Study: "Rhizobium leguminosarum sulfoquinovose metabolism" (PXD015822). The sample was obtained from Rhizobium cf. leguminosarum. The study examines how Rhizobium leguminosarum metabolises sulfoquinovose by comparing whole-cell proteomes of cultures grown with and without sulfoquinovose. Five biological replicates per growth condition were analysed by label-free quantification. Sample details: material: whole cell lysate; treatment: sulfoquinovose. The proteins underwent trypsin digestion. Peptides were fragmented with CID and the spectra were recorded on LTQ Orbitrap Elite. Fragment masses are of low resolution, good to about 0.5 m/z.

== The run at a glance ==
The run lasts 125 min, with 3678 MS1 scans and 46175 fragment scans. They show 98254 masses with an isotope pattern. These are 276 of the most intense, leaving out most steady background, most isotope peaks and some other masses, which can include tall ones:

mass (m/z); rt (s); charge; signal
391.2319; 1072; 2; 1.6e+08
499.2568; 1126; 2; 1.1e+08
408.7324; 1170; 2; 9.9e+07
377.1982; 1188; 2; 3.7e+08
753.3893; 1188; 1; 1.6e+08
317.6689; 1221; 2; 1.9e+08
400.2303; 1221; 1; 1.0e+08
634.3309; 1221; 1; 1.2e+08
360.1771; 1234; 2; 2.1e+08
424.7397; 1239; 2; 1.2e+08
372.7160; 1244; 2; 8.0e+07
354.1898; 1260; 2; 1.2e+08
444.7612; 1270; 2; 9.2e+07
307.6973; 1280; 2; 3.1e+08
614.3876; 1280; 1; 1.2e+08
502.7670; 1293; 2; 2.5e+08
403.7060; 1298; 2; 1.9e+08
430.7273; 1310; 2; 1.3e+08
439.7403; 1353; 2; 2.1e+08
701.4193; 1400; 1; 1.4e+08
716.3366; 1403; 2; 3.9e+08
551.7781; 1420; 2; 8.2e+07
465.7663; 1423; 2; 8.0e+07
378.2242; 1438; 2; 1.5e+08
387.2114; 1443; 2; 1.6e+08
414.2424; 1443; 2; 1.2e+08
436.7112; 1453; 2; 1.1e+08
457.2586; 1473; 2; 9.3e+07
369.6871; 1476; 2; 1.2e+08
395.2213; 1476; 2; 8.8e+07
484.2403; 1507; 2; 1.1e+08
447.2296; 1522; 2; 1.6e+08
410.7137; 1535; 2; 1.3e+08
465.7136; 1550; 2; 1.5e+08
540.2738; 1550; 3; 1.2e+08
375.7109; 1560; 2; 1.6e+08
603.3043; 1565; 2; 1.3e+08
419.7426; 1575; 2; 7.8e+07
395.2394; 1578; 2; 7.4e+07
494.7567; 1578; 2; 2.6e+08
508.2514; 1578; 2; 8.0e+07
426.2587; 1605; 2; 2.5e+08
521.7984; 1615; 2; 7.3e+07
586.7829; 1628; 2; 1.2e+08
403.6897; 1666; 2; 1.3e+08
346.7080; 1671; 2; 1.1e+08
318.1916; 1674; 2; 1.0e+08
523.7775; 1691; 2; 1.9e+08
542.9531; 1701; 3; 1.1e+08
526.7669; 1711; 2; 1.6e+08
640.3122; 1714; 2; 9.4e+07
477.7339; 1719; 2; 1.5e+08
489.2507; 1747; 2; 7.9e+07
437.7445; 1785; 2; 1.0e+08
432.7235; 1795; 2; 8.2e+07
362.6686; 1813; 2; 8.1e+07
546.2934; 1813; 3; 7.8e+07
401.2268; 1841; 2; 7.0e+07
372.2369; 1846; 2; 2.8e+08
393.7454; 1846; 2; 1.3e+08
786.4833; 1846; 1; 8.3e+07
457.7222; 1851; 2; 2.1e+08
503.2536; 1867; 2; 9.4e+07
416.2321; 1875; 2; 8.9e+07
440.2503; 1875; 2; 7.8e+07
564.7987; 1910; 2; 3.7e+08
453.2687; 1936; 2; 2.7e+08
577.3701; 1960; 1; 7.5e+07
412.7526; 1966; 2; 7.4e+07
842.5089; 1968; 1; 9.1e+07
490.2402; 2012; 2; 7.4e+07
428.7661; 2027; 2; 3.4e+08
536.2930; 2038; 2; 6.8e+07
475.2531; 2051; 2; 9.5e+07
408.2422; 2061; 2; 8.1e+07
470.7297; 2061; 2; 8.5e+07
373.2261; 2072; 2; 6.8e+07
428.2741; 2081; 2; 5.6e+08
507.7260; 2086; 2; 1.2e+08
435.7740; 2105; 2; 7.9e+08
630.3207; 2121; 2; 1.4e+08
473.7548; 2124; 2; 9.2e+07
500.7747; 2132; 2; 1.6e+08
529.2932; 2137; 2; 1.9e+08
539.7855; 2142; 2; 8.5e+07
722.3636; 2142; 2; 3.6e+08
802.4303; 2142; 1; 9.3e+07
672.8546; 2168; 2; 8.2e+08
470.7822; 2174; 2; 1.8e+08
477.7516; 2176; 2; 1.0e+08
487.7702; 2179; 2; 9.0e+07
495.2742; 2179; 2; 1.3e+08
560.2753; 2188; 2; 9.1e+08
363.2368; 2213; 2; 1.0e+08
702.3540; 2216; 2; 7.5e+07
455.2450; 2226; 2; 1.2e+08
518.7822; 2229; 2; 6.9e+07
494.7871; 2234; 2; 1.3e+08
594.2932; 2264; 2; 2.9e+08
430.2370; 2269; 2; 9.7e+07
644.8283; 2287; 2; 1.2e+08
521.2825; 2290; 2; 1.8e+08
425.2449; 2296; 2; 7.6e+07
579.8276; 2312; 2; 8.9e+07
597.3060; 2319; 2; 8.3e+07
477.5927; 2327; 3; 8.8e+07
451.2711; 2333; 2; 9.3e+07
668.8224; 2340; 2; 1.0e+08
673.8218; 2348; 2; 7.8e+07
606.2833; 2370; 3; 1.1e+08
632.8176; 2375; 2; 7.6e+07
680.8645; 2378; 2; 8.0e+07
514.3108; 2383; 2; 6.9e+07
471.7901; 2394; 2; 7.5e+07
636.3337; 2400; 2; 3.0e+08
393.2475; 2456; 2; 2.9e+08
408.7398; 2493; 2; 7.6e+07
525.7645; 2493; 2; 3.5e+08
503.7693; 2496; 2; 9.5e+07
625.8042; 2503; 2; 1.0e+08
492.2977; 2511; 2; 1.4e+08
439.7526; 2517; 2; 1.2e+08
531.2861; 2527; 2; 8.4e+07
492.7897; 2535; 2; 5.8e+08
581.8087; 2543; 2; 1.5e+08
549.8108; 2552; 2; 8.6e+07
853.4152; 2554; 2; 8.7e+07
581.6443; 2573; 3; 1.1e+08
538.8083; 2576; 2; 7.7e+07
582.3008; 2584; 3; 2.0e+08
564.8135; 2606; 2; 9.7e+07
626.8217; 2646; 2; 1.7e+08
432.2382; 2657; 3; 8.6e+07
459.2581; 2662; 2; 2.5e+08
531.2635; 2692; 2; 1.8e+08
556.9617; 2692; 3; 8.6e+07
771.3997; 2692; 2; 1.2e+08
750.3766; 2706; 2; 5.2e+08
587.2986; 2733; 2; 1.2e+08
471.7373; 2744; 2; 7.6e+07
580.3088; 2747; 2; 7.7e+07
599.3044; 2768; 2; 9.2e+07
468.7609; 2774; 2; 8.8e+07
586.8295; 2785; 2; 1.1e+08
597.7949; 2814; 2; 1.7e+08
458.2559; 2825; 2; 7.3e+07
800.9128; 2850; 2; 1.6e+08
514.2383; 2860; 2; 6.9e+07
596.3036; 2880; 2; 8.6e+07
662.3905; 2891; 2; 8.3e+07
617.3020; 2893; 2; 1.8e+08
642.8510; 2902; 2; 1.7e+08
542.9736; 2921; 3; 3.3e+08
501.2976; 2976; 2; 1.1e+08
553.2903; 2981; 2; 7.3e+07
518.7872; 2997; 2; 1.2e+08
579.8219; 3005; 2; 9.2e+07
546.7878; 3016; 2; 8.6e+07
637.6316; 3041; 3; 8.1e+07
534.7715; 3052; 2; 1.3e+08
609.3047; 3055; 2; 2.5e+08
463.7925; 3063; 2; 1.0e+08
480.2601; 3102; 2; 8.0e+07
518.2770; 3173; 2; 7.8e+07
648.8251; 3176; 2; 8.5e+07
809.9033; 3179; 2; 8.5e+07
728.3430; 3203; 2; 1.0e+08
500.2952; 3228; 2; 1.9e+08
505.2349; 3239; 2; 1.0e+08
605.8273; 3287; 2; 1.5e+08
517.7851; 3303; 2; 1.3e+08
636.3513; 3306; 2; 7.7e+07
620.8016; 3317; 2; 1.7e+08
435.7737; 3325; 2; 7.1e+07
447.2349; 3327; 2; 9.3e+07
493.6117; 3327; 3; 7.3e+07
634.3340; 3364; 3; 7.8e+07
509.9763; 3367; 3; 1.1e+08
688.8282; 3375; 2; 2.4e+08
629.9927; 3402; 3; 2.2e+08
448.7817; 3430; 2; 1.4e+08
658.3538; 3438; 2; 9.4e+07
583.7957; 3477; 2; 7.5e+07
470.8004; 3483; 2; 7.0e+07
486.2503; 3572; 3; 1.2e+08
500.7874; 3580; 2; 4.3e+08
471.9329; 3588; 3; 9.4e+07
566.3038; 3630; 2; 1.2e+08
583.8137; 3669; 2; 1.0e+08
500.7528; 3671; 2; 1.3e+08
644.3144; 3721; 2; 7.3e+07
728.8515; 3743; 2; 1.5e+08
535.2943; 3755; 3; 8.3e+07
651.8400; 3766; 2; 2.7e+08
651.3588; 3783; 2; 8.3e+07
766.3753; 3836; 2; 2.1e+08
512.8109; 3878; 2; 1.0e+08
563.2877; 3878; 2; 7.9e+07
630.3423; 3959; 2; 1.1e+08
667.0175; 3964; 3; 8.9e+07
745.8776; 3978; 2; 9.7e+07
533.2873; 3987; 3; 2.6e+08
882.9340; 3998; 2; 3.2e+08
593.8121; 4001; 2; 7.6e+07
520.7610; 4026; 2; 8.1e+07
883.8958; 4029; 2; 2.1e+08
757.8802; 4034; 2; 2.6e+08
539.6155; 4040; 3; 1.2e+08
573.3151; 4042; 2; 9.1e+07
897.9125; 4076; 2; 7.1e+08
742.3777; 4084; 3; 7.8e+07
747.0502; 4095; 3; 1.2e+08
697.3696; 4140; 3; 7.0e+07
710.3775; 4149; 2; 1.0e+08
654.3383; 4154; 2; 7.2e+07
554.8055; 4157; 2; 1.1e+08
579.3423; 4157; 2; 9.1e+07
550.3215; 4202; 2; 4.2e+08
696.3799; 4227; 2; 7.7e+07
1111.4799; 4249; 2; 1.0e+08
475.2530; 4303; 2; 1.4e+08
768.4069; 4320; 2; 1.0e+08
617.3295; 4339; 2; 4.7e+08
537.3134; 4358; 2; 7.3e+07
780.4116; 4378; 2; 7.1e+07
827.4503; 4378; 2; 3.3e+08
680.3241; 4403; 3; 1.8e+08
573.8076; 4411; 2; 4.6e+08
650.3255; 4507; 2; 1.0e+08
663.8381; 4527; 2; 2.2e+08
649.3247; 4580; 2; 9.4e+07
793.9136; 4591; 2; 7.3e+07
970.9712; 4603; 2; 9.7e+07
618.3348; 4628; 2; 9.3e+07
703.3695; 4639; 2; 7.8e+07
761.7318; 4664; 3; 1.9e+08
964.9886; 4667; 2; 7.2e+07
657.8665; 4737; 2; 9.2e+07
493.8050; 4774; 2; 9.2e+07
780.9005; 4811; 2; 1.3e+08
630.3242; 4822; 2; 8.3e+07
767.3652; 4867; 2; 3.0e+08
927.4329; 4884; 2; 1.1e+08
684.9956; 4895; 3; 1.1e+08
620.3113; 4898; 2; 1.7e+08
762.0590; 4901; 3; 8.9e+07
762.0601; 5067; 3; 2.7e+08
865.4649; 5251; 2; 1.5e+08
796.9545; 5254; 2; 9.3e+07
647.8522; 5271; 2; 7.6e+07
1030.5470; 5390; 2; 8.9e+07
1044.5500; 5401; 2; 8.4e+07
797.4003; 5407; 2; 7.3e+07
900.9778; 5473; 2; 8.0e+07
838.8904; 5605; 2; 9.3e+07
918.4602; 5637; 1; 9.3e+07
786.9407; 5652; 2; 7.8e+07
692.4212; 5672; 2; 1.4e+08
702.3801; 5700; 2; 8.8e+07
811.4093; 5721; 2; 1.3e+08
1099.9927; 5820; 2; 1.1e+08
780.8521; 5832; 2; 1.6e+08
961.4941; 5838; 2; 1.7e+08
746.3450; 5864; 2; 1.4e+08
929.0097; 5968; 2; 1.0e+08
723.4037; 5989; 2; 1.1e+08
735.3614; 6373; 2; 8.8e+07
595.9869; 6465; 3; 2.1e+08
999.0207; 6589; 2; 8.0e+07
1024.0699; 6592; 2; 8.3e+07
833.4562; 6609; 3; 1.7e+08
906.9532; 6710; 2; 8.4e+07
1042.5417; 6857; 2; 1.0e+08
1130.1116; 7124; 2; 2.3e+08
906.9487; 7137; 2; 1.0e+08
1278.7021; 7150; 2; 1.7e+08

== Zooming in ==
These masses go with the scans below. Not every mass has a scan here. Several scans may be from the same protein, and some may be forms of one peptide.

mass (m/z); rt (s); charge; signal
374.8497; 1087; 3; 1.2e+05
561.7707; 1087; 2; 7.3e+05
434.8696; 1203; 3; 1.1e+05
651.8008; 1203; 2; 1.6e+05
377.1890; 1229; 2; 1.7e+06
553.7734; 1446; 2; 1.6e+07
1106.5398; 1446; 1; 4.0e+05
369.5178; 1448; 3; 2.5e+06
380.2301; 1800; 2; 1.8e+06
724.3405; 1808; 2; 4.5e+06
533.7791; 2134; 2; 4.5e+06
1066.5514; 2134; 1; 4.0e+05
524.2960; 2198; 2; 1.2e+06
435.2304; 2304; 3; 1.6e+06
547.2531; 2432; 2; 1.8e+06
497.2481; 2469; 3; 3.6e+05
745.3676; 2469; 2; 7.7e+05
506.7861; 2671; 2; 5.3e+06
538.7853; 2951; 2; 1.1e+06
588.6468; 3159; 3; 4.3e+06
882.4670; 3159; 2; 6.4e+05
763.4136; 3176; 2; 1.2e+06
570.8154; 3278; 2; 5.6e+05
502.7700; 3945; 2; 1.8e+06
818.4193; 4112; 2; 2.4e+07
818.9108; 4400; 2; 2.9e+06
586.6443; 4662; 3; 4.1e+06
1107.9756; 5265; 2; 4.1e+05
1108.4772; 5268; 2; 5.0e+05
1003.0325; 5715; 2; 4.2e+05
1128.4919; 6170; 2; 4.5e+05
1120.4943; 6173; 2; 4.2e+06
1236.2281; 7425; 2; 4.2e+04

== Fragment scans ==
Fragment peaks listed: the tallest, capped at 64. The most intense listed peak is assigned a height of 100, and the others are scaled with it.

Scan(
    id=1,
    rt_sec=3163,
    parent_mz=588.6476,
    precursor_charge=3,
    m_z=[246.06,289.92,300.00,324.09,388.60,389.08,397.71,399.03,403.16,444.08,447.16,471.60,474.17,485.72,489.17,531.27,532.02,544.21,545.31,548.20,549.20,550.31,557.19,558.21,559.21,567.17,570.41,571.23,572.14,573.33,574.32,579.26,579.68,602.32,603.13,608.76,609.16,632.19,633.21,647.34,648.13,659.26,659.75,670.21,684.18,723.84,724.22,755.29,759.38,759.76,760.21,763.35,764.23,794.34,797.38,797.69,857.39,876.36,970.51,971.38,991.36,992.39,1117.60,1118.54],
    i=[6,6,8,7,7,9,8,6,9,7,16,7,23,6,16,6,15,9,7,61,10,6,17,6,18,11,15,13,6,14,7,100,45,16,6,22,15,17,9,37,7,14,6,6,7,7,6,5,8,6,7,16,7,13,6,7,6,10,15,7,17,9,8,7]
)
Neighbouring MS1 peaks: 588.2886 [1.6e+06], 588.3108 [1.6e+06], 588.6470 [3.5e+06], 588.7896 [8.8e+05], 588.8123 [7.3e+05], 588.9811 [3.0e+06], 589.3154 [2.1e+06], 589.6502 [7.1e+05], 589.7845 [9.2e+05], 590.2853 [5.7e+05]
Rank 1: KTQLVGDDLFVTNSAR
Certainty: 0.99
Peak identities: 246.06 y2, 397.71 y7^2, 447.16 y4, 485.72 b9^2, 531.27 y5-NH3, 548.20 y5, 549.20 y5+i, 559.21 b10^2, 570.41 b5, 608.76 b11^2, 647.34 y6, 659.26 b12^2, 794.34 y7, 857.39 b8, 970.51 b9, 971.38 b9+i, 1117.60 b10, 1118.54 b10+i

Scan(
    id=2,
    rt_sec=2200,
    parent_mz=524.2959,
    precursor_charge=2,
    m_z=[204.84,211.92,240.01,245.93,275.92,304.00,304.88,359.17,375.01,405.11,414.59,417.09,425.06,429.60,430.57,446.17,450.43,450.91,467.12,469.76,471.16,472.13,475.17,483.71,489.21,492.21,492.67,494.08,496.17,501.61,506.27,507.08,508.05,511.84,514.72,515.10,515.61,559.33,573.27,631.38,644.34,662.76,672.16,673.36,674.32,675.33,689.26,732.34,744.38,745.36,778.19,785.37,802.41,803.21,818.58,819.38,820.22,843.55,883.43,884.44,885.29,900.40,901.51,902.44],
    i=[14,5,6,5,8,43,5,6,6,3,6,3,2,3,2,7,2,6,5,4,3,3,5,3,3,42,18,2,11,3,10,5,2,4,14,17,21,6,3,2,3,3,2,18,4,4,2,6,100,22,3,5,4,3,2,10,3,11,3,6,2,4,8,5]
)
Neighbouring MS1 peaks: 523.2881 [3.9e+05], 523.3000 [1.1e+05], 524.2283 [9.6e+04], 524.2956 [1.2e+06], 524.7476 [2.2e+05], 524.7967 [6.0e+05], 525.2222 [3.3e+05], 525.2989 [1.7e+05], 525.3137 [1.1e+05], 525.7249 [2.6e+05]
Rank 1: M(+15.99)GVANSILVK
Certainty: 0.99
Peak identities: 204.84 b2, 304.00 b3, 359.17 y3, 375.01 b4, 471.16 b5-H2O, 489.21 b5, 515.10 parent-H2O^2, 672.16 b7-NH3, 673.36 y6, 674.32 y6+i, 689.26 b7, 744.38 y7, 745.36 y7+i, 785.37 b8-NH3, 802.41 b8, 843.55 y8, 884.44 b9-NH3, 885.29 b9-NH3+i, 900.40 y9, 901.51 b9, 902.44 b9+i

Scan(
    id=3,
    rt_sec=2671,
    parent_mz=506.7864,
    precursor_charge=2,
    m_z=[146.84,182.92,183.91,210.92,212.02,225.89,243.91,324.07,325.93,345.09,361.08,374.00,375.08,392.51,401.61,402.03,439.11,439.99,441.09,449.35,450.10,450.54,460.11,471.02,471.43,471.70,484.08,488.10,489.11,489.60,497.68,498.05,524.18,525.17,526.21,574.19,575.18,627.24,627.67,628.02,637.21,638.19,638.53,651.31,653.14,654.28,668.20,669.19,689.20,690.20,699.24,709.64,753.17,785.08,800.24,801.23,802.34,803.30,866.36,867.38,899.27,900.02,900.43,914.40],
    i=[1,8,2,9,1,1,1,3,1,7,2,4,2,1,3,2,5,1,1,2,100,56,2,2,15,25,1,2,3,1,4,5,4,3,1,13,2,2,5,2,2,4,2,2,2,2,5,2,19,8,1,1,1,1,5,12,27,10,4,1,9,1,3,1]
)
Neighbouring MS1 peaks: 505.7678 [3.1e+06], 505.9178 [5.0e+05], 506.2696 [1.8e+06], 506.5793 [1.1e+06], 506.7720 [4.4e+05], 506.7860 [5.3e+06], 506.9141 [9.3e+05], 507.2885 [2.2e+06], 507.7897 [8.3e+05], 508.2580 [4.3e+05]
Rank 1: LPLDGGDVVK
Certainty: 0.99
Peak identities: 210.92 b2, 324.07 b3, 345.09 y3, 401.61 y8^2, 439.11 b4, 439.99 b4+i, 450.10 y9^2, 497.68 parent-H2O^2, 574.19 y6, 575.18 y6+i, 668.20 b7, 669.19 b7+i, 689.20 y7, 690.20 y7+i, 802.34 y8, 803.30 y8+i, 866.36 b9, 867.38 b9+i, 899.27 y9

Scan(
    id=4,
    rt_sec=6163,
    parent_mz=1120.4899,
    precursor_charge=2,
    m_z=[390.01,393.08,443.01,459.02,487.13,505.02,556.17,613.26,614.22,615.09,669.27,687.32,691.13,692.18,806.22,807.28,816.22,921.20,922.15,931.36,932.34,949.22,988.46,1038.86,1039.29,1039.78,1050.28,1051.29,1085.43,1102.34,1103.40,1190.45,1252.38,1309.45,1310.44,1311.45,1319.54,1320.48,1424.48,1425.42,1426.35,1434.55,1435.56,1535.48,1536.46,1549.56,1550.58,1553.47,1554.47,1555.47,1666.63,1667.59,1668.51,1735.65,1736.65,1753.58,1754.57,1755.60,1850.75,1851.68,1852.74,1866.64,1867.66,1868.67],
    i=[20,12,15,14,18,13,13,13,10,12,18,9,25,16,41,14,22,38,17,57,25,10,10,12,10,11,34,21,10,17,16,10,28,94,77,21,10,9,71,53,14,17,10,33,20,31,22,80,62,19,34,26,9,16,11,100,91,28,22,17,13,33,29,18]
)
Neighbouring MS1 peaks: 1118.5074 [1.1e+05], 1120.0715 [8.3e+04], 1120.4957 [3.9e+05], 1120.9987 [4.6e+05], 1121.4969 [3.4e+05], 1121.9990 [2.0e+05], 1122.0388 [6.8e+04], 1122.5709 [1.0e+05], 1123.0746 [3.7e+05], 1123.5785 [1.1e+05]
Rank 1: YPIISIEDGMAEDDWDGWK
Certainty: 0.99
Peak identities: 390.01 y3, 487.13 b4, 505.02 y4, 556.17 b5-H2O, 669.27 b6-H2O, 687.32 b6, 691.13 y5, 806.22 y6, 807.28 y6+i, 816.22 b7, 921.20 y7, 922.15 y7+i, 931.36 b8, 932.34 b8+i, 988.46 b9, 1038.86 y18^2, 1050.28 y8, 1051.29 y8+i, 1190.45 b11, 1252.38 y10, 1309.45 y11, 1310.44 y11+i, 1319.54 b12, 1320.48 b12+i, 1424.48 y12, 1425.42 y12+i, 1434.55 b13, 1435.56 b13+i, 1549.56 b14, 1550.58 b14+i, 1553.47 y13, 1554.47 y13+i, 1666.63 y14, 1667.59 y14+i, 1735.65 b15, 1736.65 b15+i, 1753.58 y15, 1754.57 y15+i, 1850.75 b16, 1851.68 b16+i, 1866.64 y16, 1867.66 y16+i

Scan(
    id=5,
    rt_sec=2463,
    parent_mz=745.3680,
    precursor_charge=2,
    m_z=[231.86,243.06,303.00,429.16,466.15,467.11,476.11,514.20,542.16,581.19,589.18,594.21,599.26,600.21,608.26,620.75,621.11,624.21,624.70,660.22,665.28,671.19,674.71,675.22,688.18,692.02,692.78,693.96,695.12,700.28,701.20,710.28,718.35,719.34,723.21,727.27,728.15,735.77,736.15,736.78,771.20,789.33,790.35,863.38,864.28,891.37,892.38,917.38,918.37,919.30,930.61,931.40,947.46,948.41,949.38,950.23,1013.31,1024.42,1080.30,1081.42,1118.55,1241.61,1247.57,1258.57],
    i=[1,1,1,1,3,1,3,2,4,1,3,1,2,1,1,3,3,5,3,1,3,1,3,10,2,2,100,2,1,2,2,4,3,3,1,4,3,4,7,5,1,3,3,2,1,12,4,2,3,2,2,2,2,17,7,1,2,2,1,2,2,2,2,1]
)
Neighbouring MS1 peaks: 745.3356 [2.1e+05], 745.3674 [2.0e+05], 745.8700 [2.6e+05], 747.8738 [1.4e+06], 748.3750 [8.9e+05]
Rank 1: IEEGLGPQ(+0.98)AQYAGR
Certainty: 0.90
Peak identities: 466.15 y4, 542.16 b5, 624.21 y12^2, 665.28 y6, 891.37 y8, 892.38 y8+i, 948.41 y9, 949.38 y9+i, 1118.55 y11, 1258.57 b12

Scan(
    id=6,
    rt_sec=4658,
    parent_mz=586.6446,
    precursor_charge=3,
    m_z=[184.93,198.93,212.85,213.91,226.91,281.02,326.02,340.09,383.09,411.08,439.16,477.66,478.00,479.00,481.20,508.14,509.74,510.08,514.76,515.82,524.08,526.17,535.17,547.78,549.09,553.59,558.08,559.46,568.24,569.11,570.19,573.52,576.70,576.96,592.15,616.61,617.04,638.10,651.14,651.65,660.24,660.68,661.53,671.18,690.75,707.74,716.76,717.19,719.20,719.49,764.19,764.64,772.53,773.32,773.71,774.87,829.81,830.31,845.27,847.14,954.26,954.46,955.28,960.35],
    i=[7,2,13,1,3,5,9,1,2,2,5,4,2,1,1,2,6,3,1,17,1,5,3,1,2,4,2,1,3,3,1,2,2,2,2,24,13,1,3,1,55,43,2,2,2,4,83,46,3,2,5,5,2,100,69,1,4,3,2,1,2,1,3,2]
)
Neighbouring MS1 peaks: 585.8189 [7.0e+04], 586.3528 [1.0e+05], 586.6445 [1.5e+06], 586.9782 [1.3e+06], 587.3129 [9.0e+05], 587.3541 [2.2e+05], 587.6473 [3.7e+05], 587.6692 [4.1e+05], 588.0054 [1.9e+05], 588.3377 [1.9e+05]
Rank 1: VLILSYDPSVFDHPR
Certainty: 0.65
Alternative assignments: VLLLSYDPSVFDHPR (0.30)
Leucine and isoleucine cannot be told apart here.
Peak identities for the first candidate: 184.93 a2, 212.85 b2, 326.02 b3, 439.16 b4, 477.66 y8^2, 508.14 b5-H2O, 515.82 y13^3, 526.17 b5, 616.61 y10^2, 660.24 y11^2, 716.76 y12^2, 773.32 y13^2, 829.81 y14^2, 954.26 y8

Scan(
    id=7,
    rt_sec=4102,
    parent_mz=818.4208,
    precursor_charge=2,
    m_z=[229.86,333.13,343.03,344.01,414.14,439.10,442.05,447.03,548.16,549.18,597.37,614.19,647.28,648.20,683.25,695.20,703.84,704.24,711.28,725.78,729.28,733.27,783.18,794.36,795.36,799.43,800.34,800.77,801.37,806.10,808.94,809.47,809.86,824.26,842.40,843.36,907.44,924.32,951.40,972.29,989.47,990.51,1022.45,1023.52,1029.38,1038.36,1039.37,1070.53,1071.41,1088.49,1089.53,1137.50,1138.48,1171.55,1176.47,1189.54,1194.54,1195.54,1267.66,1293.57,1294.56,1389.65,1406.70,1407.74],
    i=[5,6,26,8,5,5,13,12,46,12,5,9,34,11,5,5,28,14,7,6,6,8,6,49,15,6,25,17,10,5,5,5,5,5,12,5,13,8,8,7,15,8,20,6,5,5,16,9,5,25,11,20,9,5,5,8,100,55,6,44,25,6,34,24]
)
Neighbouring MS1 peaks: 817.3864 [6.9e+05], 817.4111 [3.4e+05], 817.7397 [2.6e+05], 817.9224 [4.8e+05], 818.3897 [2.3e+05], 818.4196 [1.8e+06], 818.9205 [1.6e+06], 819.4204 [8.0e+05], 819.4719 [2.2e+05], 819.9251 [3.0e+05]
Against scan 1, the neutral mass is about 128.09 Da lighter. Recurring here: scan 1's y4, y5, y6 and y7. Moved by the same mass: scan 1's b8 to 729.28 (b7 here), b9 to 842.40 (b8 here), b10 to 989.47 (b9 here).
Rank 1: TQLVGDDLFVTNSAR
Certainty: 0.99
Peak identities: 333.13 y3, 343.03 b3, 414.14 a4, 447.03 y4, 548.16 y5, 549.18 y5+i, 597.37 b6-NH3, 614.19 b6, 647.28 y6, 648.20 y6+i, 703.84 y13^2, 711.28 b7-H2O, 729.28 b7, 794.36 y7, 795.36 y7+i, 809.47 parent-H2O^2, 824.26 b8-H2O, 842.40 b8, 843.36 b8+i, 907.44 y8, 989.47 b9, 990.51 b9+i, 1022.45 y9, 1023.52 y9+i, 1070.53 b10-H2O, 1088.49 b10, 1089.53 b10+i, 1137.50 y10, 1138.48 y10+i, 1171.55 b11-H2O, 1176.47 y11-H2O, 1189.54 b11, 1194.54 y11, 1195.54 y11+i, 1293.57 y12, 1294.56 y12+i, 1389.65 y13-NH3, 1406.70 y13, 1407.74 y13+i

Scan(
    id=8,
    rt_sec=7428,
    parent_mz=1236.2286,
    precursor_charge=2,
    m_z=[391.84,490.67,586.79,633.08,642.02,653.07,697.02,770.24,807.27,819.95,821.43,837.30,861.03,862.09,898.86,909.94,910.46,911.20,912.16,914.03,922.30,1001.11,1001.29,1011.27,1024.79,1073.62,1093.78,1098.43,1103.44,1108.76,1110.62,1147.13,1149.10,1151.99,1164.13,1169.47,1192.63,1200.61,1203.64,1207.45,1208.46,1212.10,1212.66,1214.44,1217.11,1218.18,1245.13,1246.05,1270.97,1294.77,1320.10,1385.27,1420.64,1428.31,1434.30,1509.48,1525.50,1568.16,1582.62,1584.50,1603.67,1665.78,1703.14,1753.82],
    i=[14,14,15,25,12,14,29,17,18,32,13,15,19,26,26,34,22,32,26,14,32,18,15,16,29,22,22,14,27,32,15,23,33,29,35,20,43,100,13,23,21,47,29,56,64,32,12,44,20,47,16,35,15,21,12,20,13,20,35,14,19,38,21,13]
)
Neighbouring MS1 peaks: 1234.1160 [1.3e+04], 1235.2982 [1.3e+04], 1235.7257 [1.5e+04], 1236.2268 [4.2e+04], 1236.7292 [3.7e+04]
Rank 1: not identified

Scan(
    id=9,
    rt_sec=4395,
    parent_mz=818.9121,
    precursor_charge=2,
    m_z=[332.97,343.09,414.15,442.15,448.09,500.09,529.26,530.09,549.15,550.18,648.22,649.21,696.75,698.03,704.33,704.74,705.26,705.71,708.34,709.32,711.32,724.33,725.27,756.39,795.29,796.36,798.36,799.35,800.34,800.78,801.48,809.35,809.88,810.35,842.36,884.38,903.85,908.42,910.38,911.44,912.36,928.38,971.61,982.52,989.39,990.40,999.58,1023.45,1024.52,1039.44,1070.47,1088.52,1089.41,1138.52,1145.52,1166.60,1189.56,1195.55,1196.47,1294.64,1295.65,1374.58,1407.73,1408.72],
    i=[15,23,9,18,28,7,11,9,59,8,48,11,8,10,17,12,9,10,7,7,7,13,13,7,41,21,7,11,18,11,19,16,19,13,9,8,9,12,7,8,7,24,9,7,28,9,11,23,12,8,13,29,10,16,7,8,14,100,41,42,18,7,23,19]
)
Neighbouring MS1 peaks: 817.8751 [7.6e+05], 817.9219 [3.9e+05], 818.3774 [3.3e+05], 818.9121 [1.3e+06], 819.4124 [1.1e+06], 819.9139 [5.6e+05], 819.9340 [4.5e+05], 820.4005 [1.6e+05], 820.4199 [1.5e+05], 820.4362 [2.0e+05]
Relative to scan 7, this peptide measures about 0.98 Da heavier. The peaks in common include that scan's b3, b8, b9, b10, b11, y3 and y13^2.
Rank 1: TQLVGDDLFVTN(+0.98)SAR
Certainty: 0.95
Peak identities: 332.97 y3, 343.09 b3, 414.15 a4, 442.15 b4, 448.09 y4, 549.15 y5, 550.18 y5+i, 648.22 y6, 649.21 y6+i, 704.33 y13^2, 711.32 b7-H2O, 795.29 y7, 796.36 y7+i, 809.88 parent-H2O^2, 842.36 b8, 908.42 y8, 989.39 b9, 990.40 b9+i, 1023.45 y9, 1024.52 y9+i, 1070.47 b10-H2O, 1088.52 b10, 1089.41 b10+i, 1138.52 y10, 1189.56 b11, 1195.55 y11, 1196.47 y11+i, 1294.64 y12, 1295.65 y12+i, 1374.58 b13-NH3, 1407.73 y13, 1408.72 y13+i

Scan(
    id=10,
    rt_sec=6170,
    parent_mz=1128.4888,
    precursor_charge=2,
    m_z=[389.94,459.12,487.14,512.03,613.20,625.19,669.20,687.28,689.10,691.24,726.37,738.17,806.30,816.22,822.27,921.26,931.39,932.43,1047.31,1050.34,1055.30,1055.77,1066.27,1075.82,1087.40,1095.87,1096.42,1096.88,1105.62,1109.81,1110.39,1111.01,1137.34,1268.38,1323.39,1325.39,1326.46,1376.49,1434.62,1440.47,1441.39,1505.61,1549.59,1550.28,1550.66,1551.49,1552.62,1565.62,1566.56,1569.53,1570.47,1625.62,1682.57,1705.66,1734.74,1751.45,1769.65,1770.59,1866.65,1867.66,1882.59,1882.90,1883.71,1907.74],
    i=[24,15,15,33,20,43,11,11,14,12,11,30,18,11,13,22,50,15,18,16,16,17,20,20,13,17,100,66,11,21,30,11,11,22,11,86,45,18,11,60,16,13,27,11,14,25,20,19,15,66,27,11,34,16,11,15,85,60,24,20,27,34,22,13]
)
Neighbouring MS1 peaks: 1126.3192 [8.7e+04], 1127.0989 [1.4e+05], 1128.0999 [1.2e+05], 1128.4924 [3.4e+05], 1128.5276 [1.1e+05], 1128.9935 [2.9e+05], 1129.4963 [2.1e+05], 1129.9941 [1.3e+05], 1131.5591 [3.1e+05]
Compared with scan 4, the neutral mass is about 16.00 Da heavier. The peaks in common include scan 4's b6, b7, b8, y5, y6, y7 and y8. Shifted by that mass: that scan's b14 to 1565.62, b16 to 1866.65, y10 to 1268.38, y11 to 1325.39, y12 to 1440.47.
Rank 1: YPIISIEDGM(+15.99)AEDDWDGWK
Certainty: 0.99
Peak identities: 459.12 a4, 487.14 b4 or y4-H2O, 687.28 b6, 691.24 y5, 806.30 y6, 816.22 b7, 921.26 y7, 931.39 b8, 932.43 b8+i, 1050.34 y8, 1268.38 y10, 1325.39 y11, 1326.46 y11+i, 1440.47 y12, 1441.39 y12+i, 1551.49 y13-H2O, 1552.62 y13-H2O+i, 1565.62 b14, 1566.56 b14+i, 1569.53 y13, 1570.47 y13+i, 1682.57 y14, 1769.65 y15, 1770.59 y15+i, 1866.65 b16, 1867.66 b16+i, 1882.90 y16, 1883.71 y16+i

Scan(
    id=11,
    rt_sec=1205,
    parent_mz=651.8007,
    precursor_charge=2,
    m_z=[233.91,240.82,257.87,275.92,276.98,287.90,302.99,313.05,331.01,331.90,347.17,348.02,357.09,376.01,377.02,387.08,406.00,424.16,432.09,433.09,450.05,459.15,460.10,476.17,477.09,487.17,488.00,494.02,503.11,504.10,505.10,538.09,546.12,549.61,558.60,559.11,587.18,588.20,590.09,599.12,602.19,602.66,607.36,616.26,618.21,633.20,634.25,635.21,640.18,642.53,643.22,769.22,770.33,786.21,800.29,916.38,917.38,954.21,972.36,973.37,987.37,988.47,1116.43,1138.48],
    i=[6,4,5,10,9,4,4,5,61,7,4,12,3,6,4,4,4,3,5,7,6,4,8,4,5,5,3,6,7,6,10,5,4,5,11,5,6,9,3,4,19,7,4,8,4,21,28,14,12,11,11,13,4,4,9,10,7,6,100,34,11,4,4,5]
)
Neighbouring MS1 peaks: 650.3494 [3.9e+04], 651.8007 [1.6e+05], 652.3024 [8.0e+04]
Rank 1: VSEAFEHGDPSK
Certainty: 0.99
Peak identities: 233.91 y2, 313.05 y3-H2O, 331.01 y3, 387.08 b4, 503.11 y5, 558.60 y10^2, 602.19 y11^2, 640.18 y6, 642.53 parent-H2O^2, 769.22 y7, 770.33 y7+i, 800.29 b7, 916.38 y8, 954.21 b9-H2O, 972.36 b9, 973.37 b9+i, 987.37 y9, 988.47 y9+i, 1116.43 y10, 1138.48 b11-H2O

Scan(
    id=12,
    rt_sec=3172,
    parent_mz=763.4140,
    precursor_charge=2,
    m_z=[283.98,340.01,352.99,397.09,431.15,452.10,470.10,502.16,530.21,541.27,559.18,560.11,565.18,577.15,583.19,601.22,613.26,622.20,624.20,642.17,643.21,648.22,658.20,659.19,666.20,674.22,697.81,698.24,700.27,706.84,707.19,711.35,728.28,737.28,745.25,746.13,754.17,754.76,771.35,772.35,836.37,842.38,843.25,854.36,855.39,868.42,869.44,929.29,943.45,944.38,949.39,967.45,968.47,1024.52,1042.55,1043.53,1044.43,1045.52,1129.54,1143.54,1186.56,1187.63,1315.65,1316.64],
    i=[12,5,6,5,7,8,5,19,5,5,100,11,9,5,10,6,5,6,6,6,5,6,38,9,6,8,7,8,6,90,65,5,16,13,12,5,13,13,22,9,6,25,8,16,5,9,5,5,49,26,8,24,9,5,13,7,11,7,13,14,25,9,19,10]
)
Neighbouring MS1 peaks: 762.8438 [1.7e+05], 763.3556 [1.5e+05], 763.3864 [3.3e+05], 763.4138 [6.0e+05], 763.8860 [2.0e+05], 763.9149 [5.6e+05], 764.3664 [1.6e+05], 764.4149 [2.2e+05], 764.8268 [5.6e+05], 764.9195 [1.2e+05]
Rank 1: IPEGSVTALVGPSGGGK
Certainty: 0.99
Peak identities: 340.01 b3, 397.09 b4, 502.16 y6, 541.27 y7-H2O, 559.18 y7, 560.11 y7+i, 565.18 b6-H2O, 583.19 b6, 658.20 y8, 659.19 y8+i, 666.20 b7-H2O, 697.81 y16-H2O^2, 706.84 y16^2, 737.28 b8-H2O, 754.17 parent-H2O^2, 771.35 y9, 772.35 y9+i, 842.38 y10, 843.25 y10+i, 868.42 b9, 869.44 b9+i, 943.45 y11, 944.38 y11+i, 949.39 b10-H2O, 967.45 b10, 968.47 b10+i, 1042.55 y12, 1043.53 y12+i, 1129.54 y13, 1186.56 y14, 1187.63 y14+i, 1315.65 y15, 1316.64 y15+i

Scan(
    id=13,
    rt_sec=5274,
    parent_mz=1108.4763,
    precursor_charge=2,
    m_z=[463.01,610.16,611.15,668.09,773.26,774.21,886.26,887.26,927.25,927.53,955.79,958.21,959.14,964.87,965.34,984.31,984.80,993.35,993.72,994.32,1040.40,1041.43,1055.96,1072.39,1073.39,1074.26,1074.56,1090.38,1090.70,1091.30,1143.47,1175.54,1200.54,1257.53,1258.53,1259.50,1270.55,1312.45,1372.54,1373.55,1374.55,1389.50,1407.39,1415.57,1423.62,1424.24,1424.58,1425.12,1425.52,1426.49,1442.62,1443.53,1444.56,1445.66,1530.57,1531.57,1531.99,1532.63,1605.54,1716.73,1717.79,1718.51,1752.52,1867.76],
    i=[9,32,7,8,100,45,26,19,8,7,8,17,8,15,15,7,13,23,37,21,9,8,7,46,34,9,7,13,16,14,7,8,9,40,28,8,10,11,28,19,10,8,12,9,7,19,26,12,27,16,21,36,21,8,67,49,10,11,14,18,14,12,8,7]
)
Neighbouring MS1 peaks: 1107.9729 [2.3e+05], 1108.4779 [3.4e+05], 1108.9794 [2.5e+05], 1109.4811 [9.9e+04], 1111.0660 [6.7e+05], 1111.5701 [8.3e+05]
Rank 1: NDGPDWSADGQWIYFNSSR selected as M+1
Certainty: 0.99
Peak identities: 463.01 y4, 610.16 y5, 611.15 y5+i, 668.09 b6-NH3, 773.26 y6, 774.21 y6+i, 886.26 y7, 887.26 y7+i, 955.79 y16-H2O^2, 958.21 b9, 959.14 b9+i, 965.34 y16^2, 984.31 y17-H2O^2, 993.72 y17^2, 1072.39 y8, 1073.39 y8+i, 1143.47 b11, 1200.54 y9, 1257.53 y10, 1258.53 y10+i, 1312.45 b12-NH3, 1372.54 y11, 1373.55 y11+i, 1425.52 y12-H2O or b13-NH3, 1442.62 b13, 1443.53 y12, 1444.56 y12+i, 1530.57 y13, 1531.57 y13+i, 1605.54 b14, 1716.73 y14, 1717.79 y14+i, 1752.52 b15

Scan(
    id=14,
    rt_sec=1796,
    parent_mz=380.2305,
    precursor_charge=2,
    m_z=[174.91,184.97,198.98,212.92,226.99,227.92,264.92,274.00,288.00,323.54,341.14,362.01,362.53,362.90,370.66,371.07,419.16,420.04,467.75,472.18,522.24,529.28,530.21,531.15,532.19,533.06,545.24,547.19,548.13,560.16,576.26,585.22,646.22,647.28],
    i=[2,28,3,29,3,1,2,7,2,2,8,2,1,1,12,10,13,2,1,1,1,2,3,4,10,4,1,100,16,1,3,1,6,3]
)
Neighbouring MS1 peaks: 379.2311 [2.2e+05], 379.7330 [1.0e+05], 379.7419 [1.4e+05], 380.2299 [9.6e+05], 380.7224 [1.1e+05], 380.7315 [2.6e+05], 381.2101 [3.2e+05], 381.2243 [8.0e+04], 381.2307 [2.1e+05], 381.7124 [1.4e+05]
Rank 1: LVAGMIR
Certainty: 0.80
Peak identities: 174.91 y1, 184.97 a2, 212.92 b2, 274.00 y5^2, 288.00 y2, 323.54 y6^2, 341.14 b4, 371.07 parent-H2O^2, 419.16 y3, 420.04 y3+i, 530.21 y5-NH3, 547.19 y5, 548.13 y5+i, 585.22 b6, 646.22 y6, 647.28 y6+i

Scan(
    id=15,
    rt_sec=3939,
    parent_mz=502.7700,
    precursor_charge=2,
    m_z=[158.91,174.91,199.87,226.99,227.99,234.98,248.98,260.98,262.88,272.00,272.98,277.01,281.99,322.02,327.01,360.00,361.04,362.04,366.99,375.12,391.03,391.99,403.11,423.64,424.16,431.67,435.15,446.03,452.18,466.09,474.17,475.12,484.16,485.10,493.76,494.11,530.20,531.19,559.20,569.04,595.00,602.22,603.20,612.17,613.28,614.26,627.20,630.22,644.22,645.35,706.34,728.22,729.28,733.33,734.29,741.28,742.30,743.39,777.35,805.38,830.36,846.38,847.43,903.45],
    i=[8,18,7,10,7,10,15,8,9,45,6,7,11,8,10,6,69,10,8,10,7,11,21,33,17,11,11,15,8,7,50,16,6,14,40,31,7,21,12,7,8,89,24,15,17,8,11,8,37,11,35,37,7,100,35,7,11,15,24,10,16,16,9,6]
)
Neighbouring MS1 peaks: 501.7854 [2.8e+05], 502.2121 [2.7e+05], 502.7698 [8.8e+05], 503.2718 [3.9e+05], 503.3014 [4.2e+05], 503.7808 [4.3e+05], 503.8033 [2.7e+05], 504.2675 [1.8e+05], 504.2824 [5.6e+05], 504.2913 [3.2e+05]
Rank 1: TGLMQIWR
Certainty: 0.65
Alternative assignments: TGLMQLWR (0.30)
Leucine and isoleucine cannot be told apart here.
Peak identities for the first candidate: 174.91 y1, 272.00 b3, 361.04 y2, 362.04 y2+i, 366.99 y5^2, 375.12 a4, 403.11 b4, 423.64 y6^2, 452.18 y7^2, 474.17 y3, 475.12 y3+i, 493.76 parent-H2O^2, 531.19 b5, 602.22 y4, 603.20 y4+i, 627.20 b6-NH3, 644.22 b6, 645.35 b6+i, 733.33 y5, 734.29 y5+i, 830.36 b7, 846.38 y6, 847.43 y6+i, 903.45 y7

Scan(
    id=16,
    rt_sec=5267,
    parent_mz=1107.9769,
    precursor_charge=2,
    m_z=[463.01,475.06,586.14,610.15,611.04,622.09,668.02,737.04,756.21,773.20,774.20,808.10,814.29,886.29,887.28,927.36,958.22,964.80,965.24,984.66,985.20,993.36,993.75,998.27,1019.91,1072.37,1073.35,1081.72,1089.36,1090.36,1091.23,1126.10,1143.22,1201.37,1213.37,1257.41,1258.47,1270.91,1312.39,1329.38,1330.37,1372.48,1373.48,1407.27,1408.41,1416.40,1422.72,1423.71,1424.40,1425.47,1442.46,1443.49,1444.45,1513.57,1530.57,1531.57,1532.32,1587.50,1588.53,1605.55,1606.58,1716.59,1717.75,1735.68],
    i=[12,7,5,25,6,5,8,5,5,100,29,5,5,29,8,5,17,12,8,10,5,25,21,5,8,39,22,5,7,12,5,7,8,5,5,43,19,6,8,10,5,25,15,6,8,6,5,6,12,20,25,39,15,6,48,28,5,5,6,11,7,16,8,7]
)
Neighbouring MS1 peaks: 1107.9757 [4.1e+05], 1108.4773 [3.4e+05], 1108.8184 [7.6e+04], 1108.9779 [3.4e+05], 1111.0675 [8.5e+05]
Rank 1: NDGPDWSADGQWIYFNSSR
Certainty: 0.99
Peak identities: 463.01 y4, 610.15 y5, 611.04 y5+i, 668.02 b6-NH3, 756.21 y6-NH3, 773.20 y6, 774.20 y6+i, 886.29 y7, 887.28 y7+i, 958.22 b9, 964.80 y16^2, 993.36 y17^2, 998.27 b10-NH3, 1072.37 y8, 1073.35 y8+i, 1143.22 b11, 1257.41 y10, 1258.47 y10+i, 1312.39 b12-NH3, 1329.38 b12, 1330.37 b12+i, 1372.48 y11, 1373.48 y11+i, 1424.40 b13-H2O, 1425.47 b13-NH3 or y12-H2O, 1442.46 b13, 1443.49 y12, 1444.45 y12+i, 1513.57 y13-NH3, 1530.57 y13, 1531.57 y13+i, 1587.50 b14-H2O, 1588.53 b14-NH3, 1605.55 b14, 1606.58 b14+i, 1716.59 y14, 1717.75 y14+i, 1735.68 b15-NH3

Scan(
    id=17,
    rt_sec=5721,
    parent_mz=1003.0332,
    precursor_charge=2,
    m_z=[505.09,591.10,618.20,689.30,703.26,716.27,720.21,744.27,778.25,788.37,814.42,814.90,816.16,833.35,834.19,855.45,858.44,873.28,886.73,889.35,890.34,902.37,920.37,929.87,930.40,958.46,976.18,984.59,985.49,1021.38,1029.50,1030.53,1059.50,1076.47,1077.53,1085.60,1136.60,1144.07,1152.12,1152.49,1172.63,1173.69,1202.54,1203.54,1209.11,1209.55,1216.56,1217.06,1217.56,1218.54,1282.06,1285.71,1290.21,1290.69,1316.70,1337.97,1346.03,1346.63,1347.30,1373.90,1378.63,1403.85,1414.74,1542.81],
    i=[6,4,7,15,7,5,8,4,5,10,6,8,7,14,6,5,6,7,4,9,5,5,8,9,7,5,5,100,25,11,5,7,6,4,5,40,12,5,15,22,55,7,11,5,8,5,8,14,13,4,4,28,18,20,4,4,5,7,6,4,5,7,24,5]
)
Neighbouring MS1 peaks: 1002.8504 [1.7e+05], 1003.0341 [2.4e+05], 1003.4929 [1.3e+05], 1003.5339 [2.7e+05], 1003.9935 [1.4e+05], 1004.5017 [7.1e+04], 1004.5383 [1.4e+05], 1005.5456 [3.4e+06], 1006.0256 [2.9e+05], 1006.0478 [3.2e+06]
Rank 1: YLDAQELSTPVVALASATR
Certainty: 0.99
Peak identities: 505.09 y5, 591.10 b5, 618.20 y6, 689.30 y7, 703.26 b6-NH3, 720.21 b6, 788.37 y8, 833.35 b7, 834.19 b7+i, 902.37 b8-H2O, 920.37 b8, 984.59 y10, 985.49 y10+i, 1021.38 b9, 1085.60 y11, 1172.63 y12, 1173.69 y12+i, 1217.56 b11, 1218.54 b11+i, 1285.71 y13, 1316.70 b12, 1414.74 y14, 1542.81 y15

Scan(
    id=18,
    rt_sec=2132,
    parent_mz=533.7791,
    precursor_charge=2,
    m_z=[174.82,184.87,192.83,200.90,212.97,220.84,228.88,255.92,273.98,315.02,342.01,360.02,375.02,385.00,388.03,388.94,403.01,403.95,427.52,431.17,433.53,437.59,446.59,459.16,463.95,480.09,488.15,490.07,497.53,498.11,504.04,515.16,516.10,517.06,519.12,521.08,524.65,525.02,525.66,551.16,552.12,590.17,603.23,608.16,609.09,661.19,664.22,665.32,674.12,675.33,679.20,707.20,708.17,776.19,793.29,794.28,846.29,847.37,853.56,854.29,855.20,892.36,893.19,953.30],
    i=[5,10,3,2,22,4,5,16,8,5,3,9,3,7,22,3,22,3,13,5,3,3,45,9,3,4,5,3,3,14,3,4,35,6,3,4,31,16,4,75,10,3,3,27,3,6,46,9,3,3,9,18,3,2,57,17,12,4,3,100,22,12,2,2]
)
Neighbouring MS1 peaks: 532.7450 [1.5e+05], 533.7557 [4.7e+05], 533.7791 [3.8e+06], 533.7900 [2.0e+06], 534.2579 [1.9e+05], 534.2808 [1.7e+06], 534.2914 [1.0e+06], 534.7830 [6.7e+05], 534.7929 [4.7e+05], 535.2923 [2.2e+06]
Rank 1: SSVEIYNVR
Certainty: 0.99
Peak identities: 255.92 b3-H2O, 273.98 b3 or y2, 375.02 a4, 385.00 b4-H2O, 388.03 y3, 388.94 y3+i, 403.01 b4, 403.95 b4+i, 446.59 y7^2, 488.15 a5, 498.11 b5-H2O, 516.10 b5, 517.06 b5+i, 524.65 parent-H2O^2, 551.16 y4, 552.12 y4+i, 661.19 b6-H2O, 664.22 y5, 665.32 y5+i, 679.20 b6, 793.29 y6, 794.28 y6+i, 892.36 y7 or b8

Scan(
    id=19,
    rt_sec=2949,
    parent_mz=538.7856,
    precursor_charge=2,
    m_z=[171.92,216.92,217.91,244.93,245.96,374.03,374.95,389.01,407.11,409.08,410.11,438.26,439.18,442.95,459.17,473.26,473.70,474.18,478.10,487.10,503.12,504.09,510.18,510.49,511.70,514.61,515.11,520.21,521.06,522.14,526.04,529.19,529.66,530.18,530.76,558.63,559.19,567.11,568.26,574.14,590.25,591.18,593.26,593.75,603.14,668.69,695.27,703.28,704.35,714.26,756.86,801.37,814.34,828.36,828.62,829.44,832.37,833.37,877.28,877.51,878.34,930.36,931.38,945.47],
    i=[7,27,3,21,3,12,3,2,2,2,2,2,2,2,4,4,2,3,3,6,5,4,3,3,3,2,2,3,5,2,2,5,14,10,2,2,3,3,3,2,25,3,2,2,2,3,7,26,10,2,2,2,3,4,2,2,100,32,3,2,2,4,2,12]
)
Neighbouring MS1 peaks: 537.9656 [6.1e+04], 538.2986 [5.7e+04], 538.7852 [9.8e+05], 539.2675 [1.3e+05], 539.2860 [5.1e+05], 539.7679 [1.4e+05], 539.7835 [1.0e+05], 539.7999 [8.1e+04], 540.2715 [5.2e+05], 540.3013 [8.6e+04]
Rank 1: MIELSNIEK
Certainty: 0.99
Peak identities: 216.92 a2, 244.93 b2, 374.03 b3, 374.95 b3+i, 459.17 a4, 487.10 b4, 503.12 y4, 529.66 parent-H2O^2, 574.14 b5, 590.25 y5, 591.18 y5+i, 703.28 y6, 704.35 y6+i, 801.37 b7, 814.34 y7-H2O, 832.37 y7, 833.37 y7+i, 930.36 b8, 931.38 b8+i, 945.47 y8

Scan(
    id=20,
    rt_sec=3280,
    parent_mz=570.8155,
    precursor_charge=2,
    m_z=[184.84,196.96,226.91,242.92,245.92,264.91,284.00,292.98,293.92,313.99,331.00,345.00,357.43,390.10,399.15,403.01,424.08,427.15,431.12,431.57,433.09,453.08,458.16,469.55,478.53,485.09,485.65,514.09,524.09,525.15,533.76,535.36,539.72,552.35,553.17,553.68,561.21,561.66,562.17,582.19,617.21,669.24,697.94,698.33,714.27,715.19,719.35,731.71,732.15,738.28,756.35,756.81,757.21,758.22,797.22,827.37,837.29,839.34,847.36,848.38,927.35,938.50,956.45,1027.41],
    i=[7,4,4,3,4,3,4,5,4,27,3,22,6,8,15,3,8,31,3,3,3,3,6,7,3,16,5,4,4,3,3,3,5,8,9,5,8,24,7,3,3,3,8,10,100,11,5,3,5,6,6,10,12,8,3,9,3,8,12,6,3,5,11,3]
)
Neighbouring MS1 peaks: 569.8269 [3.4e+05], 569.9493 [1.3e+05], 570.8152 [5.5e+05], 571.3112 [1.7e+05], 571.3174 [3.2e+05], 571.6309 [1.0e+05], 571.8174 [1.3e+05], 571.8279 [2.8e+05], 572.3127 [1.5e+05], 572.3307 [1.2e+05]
Rank 1: LAEIPALEER
Certainty: 0.99
Peak identities: 313.99 b3, 399.15 a4, 427.15 b4, 433.09 y3, 561.66 parent-H2O^2, 617.21 y5, 714.27 y6, 715.19 y6+i, 827.37 y7, 837.29 b8, 956.45 y8, 1027.41 y9

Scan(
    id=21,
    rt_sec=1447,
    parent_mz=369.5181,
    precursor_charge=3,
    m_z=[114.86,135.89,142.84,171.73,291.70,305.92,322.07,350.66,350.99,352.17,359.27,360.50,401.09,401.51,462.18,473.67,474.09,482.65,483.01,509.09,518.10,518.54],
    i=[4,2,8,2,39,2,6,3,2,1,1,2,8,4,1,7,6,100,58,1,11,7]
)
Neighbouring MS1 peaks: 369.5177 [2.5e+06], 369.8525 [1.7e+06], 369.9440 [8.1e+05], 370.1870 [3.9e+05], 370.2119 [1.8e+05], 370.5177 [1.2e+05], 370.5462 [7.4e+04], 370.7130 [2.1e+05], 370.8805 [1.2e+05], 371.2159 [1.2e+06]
Rank 1: AAYTAVMSHR
Certainty: 0.90
Peak identities: 135.89 Imm-Y, 142.84 b2, 350.66 y6^2, 401.09 y7^2, 473.67 y8-H2O^2, 482.65 y8^2, 518.10 y9^2

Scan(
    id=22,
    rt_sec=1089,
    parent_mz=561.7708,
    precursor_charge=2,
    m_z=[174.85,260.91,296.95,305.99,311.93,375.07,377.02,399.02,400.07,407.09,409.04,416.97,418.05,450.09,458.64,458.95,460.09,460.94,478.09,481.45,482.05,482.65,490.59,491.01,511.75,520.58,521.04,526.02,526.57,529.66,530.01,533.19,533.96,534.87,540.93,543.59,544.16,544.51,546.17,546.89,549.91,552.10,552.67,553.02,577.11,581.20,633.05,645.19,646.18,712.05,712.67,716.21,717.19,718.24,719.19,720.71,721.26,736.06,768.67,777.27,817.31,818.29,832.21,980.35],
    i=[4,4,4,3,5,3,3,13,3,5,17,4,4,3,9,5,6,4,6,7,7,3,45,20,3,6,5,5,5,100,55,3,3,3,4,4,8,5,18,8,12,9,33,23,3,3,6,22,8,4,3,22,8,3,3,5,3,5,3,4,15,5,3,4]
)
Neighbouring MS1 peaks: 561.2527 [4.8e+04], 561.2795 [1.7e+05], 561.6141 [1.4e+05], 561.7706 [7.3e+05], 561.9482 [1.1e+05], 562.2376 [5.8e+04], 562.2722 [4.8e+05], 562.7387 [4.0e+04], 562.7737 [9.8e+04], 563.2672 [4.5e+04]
Rank 1: AAYTAVM(+15.99)SHR
Certainty: 0.99
Peak identities: 305.99 b3, 399.02 y3, 400.07 y3+i, 407.09 b4, 409.04 y7^2, 450.09 a5, 460.09 b5-H2O, 478.09 b5, 490.59 y8^2, 546.17 y4, 552.67 parent-H2O^2, 577.11 b6, 645.19 y5, 646.18 y5+i, 716.21 y6, 717.19 y6+i, 817.31 y7, 818.29 y7+i, 980.35 y8

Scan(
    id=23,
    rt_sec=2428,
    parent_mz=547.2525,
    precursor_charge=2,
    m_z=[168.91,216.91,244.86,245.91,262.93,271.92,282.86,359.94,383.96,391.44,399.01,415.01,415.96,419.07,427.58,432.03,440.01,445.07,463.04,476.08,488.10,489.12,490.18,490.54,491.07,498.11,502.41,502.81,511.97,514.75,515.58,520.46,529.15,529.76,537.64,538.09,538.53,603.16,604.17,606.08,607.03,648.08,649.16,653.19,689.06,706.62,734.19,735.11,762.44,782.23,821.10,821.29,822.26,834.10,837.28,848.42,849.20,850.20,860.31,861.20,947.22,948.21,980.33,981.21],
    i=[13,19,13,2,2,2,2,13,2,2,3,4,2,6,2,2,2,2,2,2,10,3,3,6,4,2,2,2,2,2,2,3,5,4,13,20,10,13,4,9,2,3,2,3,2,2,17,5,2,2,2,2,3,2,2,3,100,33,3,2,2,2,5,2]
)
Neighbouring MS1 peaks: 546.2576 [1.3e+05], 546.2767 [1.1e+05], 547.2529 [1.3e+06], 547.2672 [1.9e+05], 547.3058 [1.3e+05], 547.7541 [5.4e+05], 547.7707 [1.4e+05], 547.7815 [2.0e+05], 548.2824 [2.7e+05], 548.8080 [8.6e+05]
Rank 1: LMDMDGGNLK
Certainty: 0.90
Peak identities: 216.91 a2, 244.86 b2 or y5^2, 359.94 b3, 463.04 a4, 488.10 y5, 489.12 y5+i, 490.54 y9^2, 491.07 b4, 538.09 parent-H2O^2, 603.16 y6, 604.17 y6+i, 606.08 b5, 607.03 b5+i, 734.19 y7, 735.11 y7+i, 849.20 y8, 850.20 y8+i, 947.22 b9, 980.33 y9, 981.21 y9+i

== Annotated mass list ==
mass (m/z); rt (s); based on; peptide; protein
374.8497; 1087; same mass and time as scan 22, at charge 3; AAYTAVM(+15.99)SHR; eno
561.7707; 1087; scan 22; AAYTAVM(+15.99)SHR; eno
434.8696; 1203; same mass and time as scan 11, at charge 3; VSEAFEHGDPSK; Na/Pi cotransporter family protein (A0A7Y2W6E4)
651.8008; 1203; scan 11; VSEAFEHGDPSK; Na/Pi cotransporter family protein (A0A7Y2W6E4)
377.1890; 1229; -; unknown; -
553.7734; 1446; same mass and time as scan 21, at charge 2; AAYTAVMSHR; eno
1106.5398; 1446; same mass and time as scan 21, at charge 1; AAYTAVMSHR; eno
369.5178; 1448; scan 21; AAYTAVMSHR; eno
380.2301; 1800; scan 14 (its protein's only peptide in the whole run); LVAGMIR (uncertain); dnaE, if the peptide is right (rests on one peptide)
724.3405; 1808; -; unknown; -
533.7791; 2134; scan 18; SSVEIYNVR; TolB family protein (A0A2K9Z3Q0)
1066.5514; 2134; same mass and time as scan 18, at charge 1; SSVEIYNVR; TolB family protein (A0A2K9Z3Q0)
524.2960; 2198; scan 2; M(+15.99)GVANSILVK; eno
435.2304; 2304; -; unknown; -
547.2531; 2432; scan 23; LMDMDGGNLK; TolB family protein (A0A2K9Z3Q0)
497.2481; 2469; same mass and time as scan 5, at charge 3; IEEGLGPQ(+0.98)AQYAGR; eno
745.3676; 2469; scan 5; IEEGLGPQ(+0.98)AQYAGR; eno
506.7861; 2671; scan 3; LPLDGGDVVK; TolB family protein (A0A2K9Z3Q0)
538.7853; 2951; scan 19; MIELSNIEK; ATP-binding protein (A0A179BF59)
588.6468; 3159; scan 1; KTQLVGDDLFVTNSAR; eno
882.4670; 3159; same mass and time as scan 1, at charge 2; KTQLVGDDLFVTNSAR; eno
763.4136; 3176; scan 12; IPEGSVTALVGPSGGGK; ATP-binding protein (A0A179BF59)
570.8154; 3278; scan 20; LAEIPALEER; Na/Pi cotransporter family protein (A0A7Y2W6E4)
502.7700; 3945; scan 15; TGLMQIWR (I or L uncertain); TolB family protein (A0A2K9Z3Q0)
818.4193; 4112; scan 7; TQLVGDDLFVTNSAR; eno
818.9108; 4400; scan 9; TQLVGDDLFVTN(+0.98)SAR; eno
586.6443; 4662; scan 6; VLILSYDPSVFDHPR (I or L uncertain); TolB family protein (A0A2K9Z3Q0)
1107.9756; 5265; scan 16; NDGPDWSADGQWIYFNSSR; TolB family protein (A0A2K9Z3Q0)
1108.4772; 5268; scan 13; NDGPDWSADGQWIYFNSSR selected as M+1; TolB family protein (A0A2K9Z3Q0)
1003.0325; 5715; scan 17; YLDAQELSTPVVALASATR; Na/Pi cotransporter family protein (A0A7Y2W6E4)
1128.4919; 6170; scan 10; YPIISIEDGM(+15.99)AEDDWDGWK; eno
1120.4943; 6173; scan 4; YPIISIEDGMAEDDWDGWK; eno
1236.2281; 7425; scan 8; unknown; -

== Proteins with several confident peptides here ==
- Scans 1, 2, 4, 5, 7, 9, 10, 21 and 22: 6 peptides of Enolase (eno, B5ZNA1, Rhizobium leguminosarum). These scans cover residues 278-296, 305-320, 327-336, 356-365 and 406-419 of its 424 residues.
- Scans 3, 6, 13, 15, 16, 18 and 23: 6 peptides of TolB family protein (CUJ84_Chr002498, A0A2K9Z3Q0, Rhizobium leguminosarum). These scans cover residues 3-11, 48-57, 155-181, 211-225 and 233-242 of its 275 residues.
- Scans 11, 17 and 20: 3 peptides of Na/Pi cotransporter family protein (HLI17_18355, A0A7Y2W6E4, Rhizobium laguerreae). These scans cover residues 319-337 and 353-374 of its 548 residues.
- Scans 12 and 19: 2 peptides of ATP-binding protein (A4U53_29990, A0A179BF59, Rhizobium leguminosarum). These scans cover residues 1-9 and 24-40 of its 253 residues.